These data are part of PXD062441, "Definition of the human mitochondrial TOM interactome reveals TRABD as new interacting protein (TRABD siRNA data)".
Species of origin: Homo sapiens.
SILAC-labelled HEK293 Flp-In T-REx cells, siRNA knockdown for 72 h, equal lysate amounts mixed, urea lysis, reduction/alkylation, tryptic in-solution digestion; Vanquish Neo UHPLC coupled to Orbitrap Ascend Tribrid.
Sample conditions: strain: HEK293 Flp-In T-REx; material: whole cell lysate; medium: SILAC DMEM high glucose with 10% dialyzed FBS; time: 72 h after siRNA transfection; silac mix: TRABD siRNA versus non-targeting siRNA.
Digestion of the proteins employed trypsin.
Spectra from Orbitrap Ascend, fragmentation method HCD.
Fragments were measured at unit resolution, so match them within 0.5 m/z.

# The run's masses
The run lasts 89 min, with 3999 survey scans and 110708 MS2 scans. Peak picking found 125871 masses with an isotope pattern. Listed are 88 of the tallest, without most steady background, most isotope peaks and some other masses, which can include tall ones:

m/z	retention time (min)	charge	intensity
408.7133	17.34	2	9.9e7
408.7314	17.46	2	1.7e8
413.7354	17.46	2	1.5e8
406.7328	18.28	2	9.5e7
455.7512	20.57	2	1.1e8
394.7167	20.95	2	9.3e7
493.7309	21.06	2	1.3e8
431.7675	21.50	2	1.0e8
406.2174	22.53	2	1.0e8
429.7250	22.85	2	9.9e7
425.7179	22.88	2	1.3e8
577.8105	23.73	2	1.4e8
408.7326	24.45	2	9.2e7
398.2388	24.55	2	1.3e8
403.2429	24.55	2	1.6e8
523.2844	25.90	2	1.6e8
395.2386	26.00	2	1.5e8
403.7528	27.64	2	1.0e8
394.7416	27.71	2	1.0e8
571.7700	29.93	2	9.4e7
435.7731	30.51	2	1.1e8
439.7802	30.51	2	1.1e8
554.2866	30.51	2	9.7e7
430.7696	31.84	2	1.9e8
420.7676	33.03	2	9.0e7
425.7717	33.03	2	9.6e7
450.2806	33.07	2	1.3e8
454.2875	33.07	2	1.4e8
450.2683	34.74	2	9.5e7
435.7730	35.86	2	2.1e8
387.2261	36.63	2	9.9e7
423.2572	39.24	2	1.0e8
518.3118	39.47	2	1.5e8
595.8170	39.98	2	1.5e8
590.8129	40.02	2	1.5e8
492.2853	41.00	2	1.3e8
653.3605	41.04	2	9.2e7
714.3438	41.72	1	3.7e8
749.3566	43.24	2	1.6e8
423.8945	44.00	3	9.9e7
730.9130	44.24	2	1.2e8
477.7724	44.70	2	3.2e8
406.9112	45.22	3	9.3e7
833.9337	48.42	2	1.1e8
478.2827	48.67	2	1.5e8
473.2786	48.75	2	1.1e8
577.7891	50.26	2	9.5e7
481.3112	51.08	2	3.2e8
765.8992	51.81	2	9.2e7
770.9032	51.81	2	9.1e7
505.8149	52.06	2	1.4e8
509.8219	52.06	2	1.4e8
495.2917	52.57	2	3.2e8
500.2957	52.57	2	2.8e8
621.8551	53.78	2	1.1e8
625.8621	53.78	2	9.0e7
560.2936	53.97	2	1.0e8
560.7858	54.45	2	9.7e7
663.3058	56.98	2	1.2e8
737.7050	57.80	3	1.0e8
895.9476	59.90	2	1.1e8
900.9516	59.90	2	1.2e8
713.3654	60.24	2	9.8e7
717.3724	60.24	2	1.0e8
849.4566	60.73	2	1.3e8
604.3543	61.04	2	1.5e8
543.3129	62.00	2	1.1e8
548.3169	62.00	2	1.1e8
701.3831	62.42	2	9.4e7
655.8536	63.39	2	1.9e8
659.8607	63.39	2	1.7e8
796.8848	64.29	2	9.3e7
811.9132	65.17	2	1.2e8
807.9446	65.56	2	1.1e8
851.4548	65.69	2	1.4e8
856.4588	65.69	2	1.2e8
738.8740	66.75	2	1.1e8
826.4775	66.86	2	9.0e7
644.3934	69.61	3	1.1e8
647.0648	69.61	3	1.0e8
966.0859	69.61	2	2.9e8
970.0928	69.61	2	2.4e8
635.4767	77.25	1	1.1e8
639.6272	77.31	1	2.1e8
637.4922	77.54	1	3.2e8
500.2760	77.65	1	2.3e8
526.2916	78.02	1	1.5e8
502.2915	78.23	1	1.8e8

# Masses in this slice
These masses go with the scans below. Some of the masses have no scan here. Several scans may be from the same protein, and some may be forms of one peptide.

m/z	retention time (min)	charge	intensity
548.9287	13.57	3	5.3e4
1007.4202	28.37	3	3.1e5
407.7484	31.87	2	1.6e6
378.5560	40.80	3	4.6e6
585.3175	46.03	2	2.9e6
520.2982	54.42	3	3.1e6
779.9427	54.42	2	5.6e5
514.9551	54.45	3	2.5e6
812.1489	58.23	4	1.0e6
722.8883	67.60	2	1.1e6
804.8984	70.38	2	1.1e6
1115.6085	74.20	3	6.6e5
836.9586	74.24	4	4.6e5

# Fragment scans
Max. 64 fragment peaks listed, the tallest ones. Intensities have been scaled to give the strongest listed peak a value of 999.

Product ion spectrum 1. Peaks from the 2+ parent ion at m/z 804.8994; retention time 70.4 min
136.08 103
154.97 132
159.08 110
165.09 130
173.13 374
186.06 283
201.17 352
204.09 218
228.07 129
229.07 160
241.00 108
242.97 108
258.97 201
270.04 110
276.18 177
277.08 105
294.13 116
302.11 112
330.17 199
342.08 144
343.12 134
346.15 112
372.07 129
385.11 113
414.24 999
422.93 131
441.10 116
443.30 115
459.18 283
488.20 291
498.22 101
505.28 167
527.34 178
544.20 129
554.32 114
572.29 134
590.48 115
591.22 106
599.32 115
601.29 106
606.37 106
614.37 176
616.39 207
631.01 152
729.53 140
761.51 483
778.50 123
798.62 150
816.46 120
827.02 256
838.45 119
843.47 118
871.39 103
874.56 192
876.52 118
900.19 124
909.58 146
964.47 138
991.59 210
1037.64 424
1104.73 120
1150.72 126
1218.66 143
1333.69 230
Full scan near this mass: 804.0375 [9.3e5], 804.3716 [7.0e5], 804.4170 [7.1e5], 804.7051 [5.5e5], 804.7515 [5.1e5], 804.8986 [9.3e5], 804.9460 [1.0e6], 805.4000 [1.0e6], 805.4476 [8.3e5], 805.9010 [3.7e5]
Best candidate: FQDNLDFIQWFK[Label:13C(6)15N(2)]
Posterior probability: 0.99
From: Microtubule-associated protein RP/EB family member 2 (MAPRE2, Q15555)
Peak assignments:
- 302.11: y2 +FK[Label:13C(6)15N(2)]
- 616.39: y4 +QW
- 729.53: y5 +I
- 876.52: y6 +F
- 991.59: y7 +D
- 1104.73: y8 +L
- 1218.66: y9 +N
- 1333.69: y10 +D
- 276.18: b2 +FQ
- 505.28: b4 +DN
- 599.32: y4-NH3
- 488.20: b4-NH3
- 601.29: b5-NH3
- 159.08: Imm-W

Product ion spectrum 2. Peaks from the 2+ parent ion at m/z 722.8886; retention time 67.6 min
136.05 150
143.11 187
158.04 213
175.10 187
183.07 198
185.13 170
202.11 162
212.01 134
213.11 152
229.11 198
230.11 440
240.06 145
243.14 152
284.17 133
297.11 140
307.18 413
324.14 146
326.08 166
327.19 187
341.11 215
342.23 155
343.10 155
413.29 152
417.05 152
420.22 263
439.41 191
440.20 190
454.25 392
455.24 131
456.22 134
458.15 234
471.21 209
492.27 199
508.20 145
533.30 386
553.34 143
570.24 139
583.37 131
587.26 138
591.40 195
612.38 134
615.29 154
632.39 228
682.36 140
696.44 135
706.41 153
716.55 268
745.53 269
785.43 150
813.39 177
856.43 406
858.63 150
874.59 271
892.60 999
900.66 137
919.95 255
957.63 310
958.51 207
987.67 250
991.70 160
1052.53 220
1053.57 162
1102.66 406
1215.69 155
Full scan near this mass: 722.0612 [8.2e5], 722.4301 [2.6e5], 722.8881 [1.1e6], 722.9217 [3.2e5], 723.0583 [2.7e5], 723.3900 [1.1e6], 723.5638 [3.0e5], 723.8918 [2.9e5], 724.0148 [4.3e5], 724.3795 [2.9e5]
Best candidate: [Carbamidomethyl]-GDLDLELVLLC[Carbamidomethyl]K
Posterior probability: 0.50
Not ruled out: GD[Carbamidomethyl]LDLELVLLC[Carbamidomethyl]K, 0.15; something else, 0.35
The doubt is over which residue is modified.
From: Interleukin enhancer-binding factor 3 (ILF3, Q12906), if the peptide is right
Peak assignments (top candidate):
- 307.18: y2 +C[Carbamidomethyl]K
- 420.22: y3 +L
- 533.30: y4 +L
- 632.39: y5 +V
- 745.53: y6 +L
- 874.59: y7 +E
- 987.67: y8 +L
- 1102.66: y9 +D
- 1215.69: y10 +L
- 230.11: b2 +[Carbamidomethyl]-GD
- 343.10: b3 +L
- 458.15: b4 +D
- 813.39: b7 +LEL
- 212.01: b2-H2O
- 553.34: b5-H2O
- 682.36: b6-H2O
- 202.11: a2
- 785.43: a7

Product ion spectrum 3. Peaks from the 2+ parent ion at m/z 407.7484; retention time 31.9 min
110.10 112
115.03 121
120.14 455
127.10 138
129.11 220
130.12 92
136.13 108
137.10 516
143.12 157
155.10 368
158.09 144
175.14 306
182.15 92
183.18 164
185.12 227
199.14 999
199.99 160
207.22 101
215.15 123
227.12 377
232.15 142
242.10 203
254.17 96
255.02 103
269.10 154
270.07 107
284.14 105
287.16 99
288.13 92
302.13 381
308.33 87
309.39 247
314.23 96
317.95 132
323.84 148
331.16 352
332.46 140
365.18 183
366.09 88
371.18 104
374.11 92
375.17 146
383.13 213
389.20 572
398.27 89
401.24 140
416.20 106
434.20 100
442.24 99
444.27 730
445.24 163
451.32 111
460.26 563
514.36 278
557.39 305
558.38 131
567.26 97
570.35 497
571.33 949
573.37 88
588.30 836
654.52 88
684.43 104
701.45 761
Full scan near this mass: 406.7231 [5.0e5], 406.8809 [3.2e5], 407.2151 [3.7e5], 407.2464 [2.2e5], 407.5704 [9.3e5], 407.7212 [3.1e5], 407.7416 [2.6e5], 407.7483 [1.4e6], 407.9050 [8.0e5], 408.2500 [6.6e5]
Best candidate: LLQASFK[Label:13C(6)15N(2)]
Posterior probability: 0.99
From: Microtubule-associated protein RP/EB family member 2 (MAPRE2, Q15555)
Peak assignments:
- 155.10: y1 +K[Label:13C(6)15N(2)]
- 302.13: y2 +F
- 389.20: y3 +S
- 460.26: y4 +A
- 588.30: y5 +Q
- 701.45: y6 +L
- 227.12: b2 +LL
- 137.10: y1-H2O
- 284.14: y2-H2O
- 371.18: y3-H2O
- 442.24: y4-H2O
- 199.14: a2
- 120.14: Imm-F

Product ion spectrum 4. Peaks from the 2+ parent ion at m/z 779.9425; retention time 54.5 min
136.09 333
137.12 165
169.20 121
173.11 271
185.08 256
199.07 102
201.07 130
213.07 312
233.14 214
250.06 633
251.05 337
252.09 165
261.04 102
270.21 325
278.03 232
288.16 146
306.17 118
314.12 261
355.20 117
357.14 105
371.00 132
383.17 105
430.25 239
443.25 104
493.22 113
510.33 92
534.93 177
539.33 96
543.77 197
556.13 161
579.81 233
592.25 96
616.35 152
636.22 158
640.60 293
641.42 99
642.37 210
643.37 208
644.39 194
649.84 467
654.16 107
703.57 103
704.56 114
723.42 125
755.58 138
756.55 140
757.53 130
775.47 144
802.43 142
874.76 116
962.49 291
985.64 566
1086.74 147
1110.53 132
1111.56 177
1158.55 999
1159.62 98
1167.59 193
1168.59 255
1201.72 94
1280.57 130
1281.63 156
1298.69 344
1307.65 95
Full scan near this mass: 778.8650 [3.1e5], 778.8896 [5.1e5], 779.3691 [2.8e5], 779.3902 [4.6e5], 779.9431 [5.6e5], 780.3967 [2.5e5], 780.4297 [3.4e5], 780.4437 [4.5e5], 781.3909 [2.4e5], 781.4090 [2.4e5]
Best candidate: LFPDTPLALDANK[Label:13C(6)15N(2)]K[Label:13C(6)15N(2)]
Posterior probability: 0.99
From: Interleukin enhancer-binding factor 3 (ILF3, Q12906)
Peak assignments:
- 704.56: y6
- 775.47: y7 +A
- 985.64: y9 +PL
- 1086.74: y10 +T
- 1201.72: y11 +D
- 1298.69: y12 +P
- 649.84: y12++
- 723.42: y13++ +F
- 261.04: b2 +LF
- 1281.63: y12-NH3
- 556.13: b5-H2O
- 233.14: a2

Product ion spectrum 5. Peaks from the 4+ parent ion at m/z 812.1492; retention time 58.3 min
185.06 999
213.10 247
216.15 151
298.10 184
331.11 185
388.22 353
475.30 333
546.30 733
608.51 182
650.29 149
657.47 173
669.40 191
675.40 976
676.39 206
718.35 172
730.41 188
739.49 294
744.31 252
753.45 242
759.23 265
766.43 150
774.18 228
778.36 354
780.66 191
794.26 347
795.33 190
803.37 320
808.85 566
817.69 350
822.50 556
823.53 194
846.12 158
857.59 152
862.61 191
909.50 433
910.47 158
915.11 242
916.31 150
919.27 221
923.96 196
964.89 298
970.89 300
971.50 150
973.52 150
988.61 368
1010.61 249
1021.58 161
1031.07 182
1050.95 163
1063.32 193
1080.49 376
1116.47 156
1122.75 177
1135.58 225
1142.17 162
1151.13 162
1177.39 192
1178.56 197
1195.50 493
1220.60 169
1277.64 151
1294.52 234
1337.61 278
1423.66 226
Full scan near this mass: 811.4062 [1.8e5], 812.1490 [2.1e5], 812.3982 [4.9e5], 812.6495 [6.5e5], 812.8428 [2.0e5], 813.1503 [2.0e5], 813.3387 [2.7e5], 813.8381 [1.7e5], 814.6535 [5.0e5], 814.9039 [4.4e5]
Best candidate: LVSQTGPVH[Carbamidomethyl]APIFTMSVEVDGNSFEASGPSK
Posterior probability: 0.20
Not ruled out: LVSQTGPVHAPIFTM[Carbamidomethyl]SVEVDGNSFEASGPSK, 0.10; something else, 0.70
The doubt is over which residue is modified.
From: Interleukin enhancer-binding factor 3 (ILF3, Q12906), if the peptide is right
Peak assignments (top candidate):
- 331.11: y3 +PSK
- 388.22: y4 +G
- 475.30: y5 +S
- 546.30: y6 +A
- 675.40: y7 +E
- 822.50: y8 +F
- 909.50: y9 +S
- 1080.49: y11 +GN
- 1195.50: y12 +D
- 1294.52: y13 +V
- 1423.66: y14 +E
- 1135.58: y22++
- 213.10: b2 +LV
- 862.61: b16++
- 216.15: y2-H2O
- 1178.56: y12-NH3
- 185.06: a2
- 753.45: b14++ or y15-NH3++
- 676.39: y7 isotope
- 823.53: y8 isotope
- 910.47: y9 isotope

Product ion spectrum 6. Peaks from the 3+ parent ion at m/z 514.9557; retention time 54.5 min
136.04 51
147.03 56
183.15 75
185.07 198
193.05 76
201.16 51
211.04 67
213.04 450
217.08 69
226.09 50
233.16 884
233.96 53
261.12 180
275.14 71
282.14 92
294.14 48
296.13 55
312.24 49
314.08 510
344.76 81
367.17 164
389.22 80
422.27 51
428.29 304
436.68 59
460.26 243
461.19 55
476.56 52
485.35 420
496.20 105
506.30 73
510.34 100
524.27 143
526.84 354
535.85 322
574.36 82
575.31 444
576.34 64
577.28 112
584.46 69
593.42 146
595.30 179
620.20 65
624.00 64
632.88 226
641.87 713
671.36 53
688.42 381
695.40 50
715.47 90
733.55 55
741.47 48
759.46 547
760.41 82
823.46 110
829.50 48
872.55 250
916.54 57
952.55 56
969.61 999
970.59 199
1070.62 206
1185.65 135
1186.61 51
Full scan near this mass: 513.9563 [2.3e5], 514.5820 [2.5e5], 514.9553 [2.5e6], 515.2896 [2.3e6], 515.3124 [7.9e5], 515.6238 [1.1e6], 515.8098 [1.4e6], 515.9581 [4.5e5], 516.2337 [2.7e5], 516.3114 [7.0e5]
Compared with scan 4, this peptide measures about 16.03 Da lighter. The peaks in common include that scan's b2. Moved by the same mass: that scan's y6 to 688.42, y7 to 759.46, y9 to 969.61, y10 to 1070.62, y11 to 1185.65.
Best candidate: LFPDTPLALDANKK
Posterior probability: 0.99
From: Interleukin enhancer-binding factor 3 (ILF3, Q12906)
Peak assignments:
- 147.03: y1 +K
- 275.14: y2 +K
- 389.22: y3 +N
- 460.26: y4 +A
- 575.31: y5 +D
- 688.42: y6 +L
- 344.76: y6++
- 759.46: y7 +A
- 872.55: y8 +L
- 436.68: y8++
- 969.61: y9 +P
- 485.35: y9++
- 1070.62: y10 +T
- 535.85: y10++
- 1185.65: y11 +D
- 593.42: y11++
- 641.87: y12++ +P
- 715.47: y13++ +F
- 261.12: b2 +LF
- 574.36: b5 +PDT
- 741.47: y7-H2O
- 952.55: y9-NH3
- 526.84: y10-H2O++
- 584.46: y11-H2O++
- 632.88: y12-H2O++
- 233.16: a2
- 428.29: b8++ or y12+++
- 461.19: y4 isotope
- 576.34: y5 isotope
- 760.41: y7 isotope
- 970.59: y9 isotope
- 1186.61: y11 isotope

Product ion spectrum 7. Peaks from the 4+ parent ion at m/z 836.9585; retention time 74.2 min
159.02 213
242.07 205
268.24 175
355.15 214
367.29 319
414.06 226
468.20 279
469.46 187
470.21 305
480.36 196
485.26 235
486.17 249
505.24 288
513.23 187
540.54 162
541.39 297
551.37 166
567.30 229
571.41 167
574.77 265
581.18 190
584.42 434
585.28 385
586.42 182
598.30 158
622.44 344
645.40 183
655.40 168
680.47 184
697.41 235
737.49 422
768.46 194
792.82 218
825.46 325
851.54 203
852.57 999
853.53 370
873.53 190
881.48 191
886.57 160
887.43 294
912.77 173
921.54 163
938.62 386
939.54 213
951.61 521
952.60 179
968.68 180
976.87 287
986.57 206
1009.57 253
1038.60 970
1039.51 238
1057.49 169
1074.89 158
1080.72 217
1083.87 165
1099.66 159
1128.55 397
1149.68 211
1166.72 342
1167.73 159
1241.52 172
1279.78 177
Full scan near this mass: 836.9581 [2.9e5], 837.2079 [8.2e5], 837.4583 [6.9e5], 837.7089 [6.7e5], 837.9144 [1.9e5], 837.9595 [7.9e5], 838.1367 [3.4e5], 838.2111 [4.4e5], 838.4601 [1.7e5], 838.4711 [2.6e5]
Best candidate: VADNLAIQLAAVTEDK[Label:13C(6)15N(2)]YEILQSVDDAAIVIK[Label:13C(6)15N(2)]
Posterior probability: 0.99
From: Interleukin enhancer-binding factor 3 (ILF3, Q12906)
Peak assignments:
- 268.24: y2 +IK[Label:13C(6)15N(2)]
- 367.29: y3 +V
- 480.36: y4 +I
- 551.37: y5 +A
- 622.44: y6 +A
- 737.49: y7 +D
- 852.57: y8 +D
- 951.61: y9 +V
- 1038.60: y10 +S
- 1166.72: y11 +Q
- 1279.78: y12 +L
- 968.68: y17++
- 1083.87: y19++ +TE
- 513.23: b5
- 584.42: b6 +A
- 697.41: b7 +I
- 825.46: b8 +Q
- 938.62: b9 +L
- 1009.57: b10 +A
- 1080.72: b11 +A
- 912.77: b17++
- 1149.68: y11-NH3
- 567.30: b6-NH3
- 680.47: b7-NH3
- 485.26: a5
- 921.54: b9-NH3 or y25+++
- 853.53: y8 isotope
- 939.54: b9 isotope
- 952.60: y9 isotope
- 1039.51: y10 isotope
- 1167.73: y11 isotope

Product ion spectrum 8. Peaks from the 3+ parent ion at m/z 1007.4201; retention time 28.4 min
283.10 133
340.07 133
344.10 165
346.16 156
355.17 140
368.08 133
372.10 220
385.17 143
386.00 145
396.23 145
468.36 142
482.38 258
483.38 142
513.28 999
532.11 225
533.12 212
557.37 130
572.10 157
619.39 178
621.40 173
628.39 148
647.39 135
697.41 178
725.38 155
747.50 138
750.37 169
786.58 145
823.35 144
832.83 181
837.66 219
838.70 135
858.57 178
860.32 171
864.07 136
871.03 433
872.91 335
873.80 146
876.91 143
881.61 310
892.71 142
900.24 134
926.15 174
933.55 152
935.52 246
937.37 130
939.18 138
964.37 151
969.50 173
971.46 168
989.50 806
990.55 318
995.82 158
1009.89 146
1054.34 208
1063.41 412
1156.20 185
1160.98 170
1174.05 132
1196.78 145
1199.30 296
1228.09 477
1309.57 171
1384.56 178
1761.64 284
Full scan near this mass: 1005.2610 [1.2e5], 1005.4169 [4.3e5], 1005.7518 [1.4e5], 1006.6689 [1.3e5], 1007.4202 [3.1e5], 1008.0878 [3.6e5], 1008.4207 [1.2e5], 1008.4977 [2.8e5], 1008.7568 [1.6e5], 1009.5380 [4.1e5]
Best candidate: SGGNSYGSGGASYNPGSHGGYGGGSGGGSSYQGK[Label:13C(6)15N(2)]
Posterior probability: 0.90
From: Interleukin enhancer-binding factor 3 (ILF3, Q12906)
Peak assignments:
- 340.07: y3 +QGK[Label:13C(6)15N(2)]
- 396.23: y8++
- 935.52: y10 +SG
- 468.36: y10++
- 832.83: y19++
- 1761.64: y20 +P
- 881.61: y20++
- 1063.41: y23++ +SYN
- 1156.20: y26++ +GGA
- 1228.09: y28++ +GS
- 385.17: b5-H2O
- 964.37: b12-H2O
- 1309.57: y29++ or y15-NH3

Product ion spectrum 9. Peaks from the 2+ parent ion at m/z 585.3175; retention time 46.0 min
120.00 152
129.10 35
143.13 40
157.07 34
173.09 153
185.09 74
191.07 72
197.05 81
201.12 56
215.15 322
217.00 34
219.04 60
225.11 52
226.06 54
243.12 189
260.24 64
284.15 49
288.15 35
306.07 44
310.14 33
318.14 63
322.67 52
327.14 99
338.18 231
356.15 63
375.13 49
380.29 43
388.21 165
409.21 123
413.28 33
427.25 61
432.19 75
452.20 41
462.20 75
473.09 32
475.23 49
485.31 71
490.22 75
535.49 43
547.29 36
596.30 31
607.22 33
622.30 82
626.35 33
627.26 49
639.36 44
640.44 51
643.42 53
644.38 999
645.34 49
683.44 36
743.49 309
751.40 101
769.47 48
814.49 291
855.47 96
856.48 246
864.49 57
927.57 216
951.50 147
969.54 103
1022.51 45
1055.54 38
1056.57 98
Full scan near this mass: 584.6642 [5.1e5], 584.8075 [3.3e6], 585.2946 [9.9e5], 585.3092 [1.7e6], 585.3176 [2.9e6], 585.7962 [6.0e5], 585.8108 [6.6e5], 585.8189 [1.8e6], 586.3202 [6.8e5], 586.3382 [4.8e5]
Best candidate: ELLAVPDNYK[Label:13C(6)15N(2)]
Posterior probability: 0.99
From: Phosphoserine aminotransferase (PSAT1, Q9Y617)
Peak assignments:
- 318.14: y2 +YK[Label:13C(6)15N(2)]
- 432.19: y3 +N
- 547.29: y4 +D
- 644.38: y5 +P
- 322.67: y5++
- 743.49: y6 +V
- 814.49: y7 +A
- 927.57: y8 +L
- 243.12: b2 +EL
- 356.15: b3 +L
- 427.25: b4 +A
- 626.35: y5-H2O
- 627.26: y5-NH3
- 225.11: b2-H2O
- 338.18: b3-H2O
- 409.21: b4-H2O
- 215.15: a2
- 645.34: y5 isotope

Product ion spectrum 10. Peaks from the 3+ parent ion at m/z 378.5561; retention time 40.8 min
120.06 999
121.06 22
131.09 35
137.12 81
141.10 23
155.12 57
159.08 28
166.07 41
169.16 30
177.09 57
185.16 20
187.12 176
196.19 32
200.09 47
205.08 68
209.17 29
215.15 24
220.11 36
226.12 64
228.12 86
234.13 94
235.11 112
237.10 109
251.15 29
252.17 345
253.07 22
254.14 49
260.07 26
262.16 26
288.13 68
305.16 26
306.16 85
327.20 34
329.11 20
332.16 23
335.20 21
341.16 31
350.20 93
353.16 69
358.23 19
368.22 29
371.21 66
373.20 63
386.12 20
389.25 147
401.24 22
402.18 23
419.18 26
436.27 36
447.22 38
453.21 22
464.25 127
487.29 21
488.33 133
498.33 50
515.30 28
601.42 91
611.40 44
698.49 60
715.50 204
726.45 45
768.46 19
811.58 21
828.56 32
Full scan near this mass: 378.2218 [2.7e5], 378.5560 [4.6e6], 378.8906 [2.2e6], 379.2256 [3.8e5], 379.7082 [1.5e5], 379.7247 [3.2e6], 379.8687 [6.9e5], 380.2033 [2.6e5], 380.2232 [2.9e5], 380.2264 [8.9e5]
Best candidate: FGTINIVHPK[Label:13C(6)15N(2)]
Posterior probability: 0.99
From: Phosphoserine aminotransferase (PSAT1, Q9Y617)
Peak assignments:
- 155.12: y1 +K[Label:13C(6)15N(2)]
- 252.17: y2 +P
- 389.25: y3 +H
- 488.33: y4 +V
- 601.42: y5 +I
- 715.50: y6 +N
- 828.56: y7 +I
- 205.08: b2 +FG
- 306.16: b3 +T
- 419.18: b4 +I
- 137.12: y1-H2O
- 234.13: y2-H2O
- 235.11: y2-NH3
- 371.21: y3-H2O
- 187.12: b2-H2O
- 288.13: b3-H2O
- 401.24: b4-H2O
- 515.30: b5-H2O
- 177.09: a2
- 120.06: Imm-F

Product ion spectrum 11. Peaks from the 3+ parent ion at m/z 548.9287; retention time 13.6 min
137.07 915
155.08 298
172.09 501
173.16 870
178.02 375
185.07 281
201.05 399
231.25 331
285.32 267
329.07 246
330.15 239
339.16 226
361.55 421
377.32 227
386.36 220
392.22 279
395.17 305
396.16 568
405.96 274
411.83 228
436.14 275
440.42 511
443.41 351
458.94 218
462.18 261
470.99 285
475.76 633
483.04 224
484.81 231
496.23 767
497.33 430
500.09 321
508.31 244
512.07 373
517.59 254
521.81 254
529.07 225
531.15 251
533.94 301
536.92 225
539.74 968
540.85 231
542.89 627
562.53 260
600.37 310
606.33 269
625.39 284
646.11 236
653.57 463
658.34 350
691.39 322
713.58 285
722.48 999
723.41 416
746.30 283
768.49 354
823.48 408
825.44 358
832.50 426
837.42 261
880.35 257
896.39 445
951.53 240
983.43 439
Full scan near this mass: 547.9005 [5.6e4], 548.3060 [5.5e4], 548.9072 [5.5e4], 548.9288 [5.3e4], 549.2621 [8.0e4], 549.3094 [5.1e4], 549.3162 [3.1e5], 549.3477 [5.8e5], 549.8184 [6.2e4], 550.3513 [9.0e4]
Best candidate: R[Label:13C(6)15N(4)]PMEEDGEEK[Label:13C(6)15N(2)]SPSK[Label:13C(6)15N(2)]
Posterior probability: 0.65
Not ruled out: something else, 0.35
From: Interleukin enhancer-binding factor 3 (ILF3, Q12906), if the peptide is right
Peak assignments:
- 155.08: y1 +K[Label:13C(6)15N(2)]
- 339.16: y3 +PS
- 562.53: y5 +K[Label:13C(6)15N(2)]S
- 395.17: b3 +R[Label:13C(6)15N(4)]PM
- 653.57: b5 +EE
- 768.49: b6 +D
- 825.44: b7 +G
- 746.30: b13++
- 377.32: b3-H2O
- 691.39: y6 or y12++

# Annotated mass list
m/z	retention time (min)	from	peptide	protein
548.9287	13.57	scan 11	R[Label:13C(6)15N(4)]PMEEDGEEK[Label:13C(6)15N(2)]SPSK[Label:13C(6)15N(2)] (uncertain)	ILF3, if the peptide is right
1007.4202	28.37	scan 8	SGGNSYGSGGASYNPGSHGGYGGGSGGGSSYQGK[Label:13C(6)15N(2)]	ILF3
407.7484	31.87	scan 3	LLQASFK[Label:13C(6)15N(2)]	MAPRE2
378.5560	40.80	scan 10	FGTINIVHPK[Label:13C(6)15N(2)]	PSAT1
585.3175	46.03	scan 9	ELLAVPDNYK[Label:13C(6)15N(2)]	PSAT1
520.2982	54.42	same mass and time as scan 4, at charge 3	LFPDTPLALDANK[Label:13C(6)15N(2)]K[Label:13C(6)15N(2)]	ILF3
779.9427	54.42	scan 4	LFPDTPLALDANK[Label:13C(6)15N(2)]K[Label:13C(6)15N(2)]	ILF3
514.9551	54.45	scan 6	LFPDTPLALDANKK	ILF3
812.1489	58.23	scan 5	LVSQTGPVH[Carbamidomethyl]APIFTMSVEVDGNSFEASGPSK (only a guess)	ILF3, if the peptide is right
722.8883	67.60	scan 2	[Carbamidomethyl]-GDLDLELVLLC[Carbamidomethyl]K (uncertain)	ILF3, if the peptide is right
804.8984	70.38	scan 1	FQDNLDFIQWFK[Label:13C(6)15N(2)]	MAPRE2
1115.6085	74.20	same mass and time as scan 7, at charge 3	VADNLAIQLAAVTEDK[Label:13C(6)15N(2)]YEILQSVDDAAIVIK[Label:13C(6)15N(2)]	ILF3
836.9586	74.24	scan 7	VADNLAIQLAAVTEDK[Label:13C(6)15N(2)]YEILQSVDDAAIVIK[Label:13C(6)15N(2)]	ILF3

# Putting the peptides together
- Scans 1 and 3: 2 peptides of Microtubule-associated protein RP/EB family member 2 (MAPRE2, Q15555). These scans cover residues 120-126 and 144-155 of its 327 residues.
- Scans 4, 6, 7 and 8: 3 peptides of Interleukin enhancer-binding factor 3 (ILF3, Q12906). These scans cover residues 128-158, 588-601 and 816-849 of its 894 residues. Scans 2, 5 and 11 may belong here too.
- Scans 9 and 10: 2 peptides of Phosphoserine aminotransferase (PSAT1, Q9Y617). These scans cover residues 62-71 and 118-127 of its 370 residues.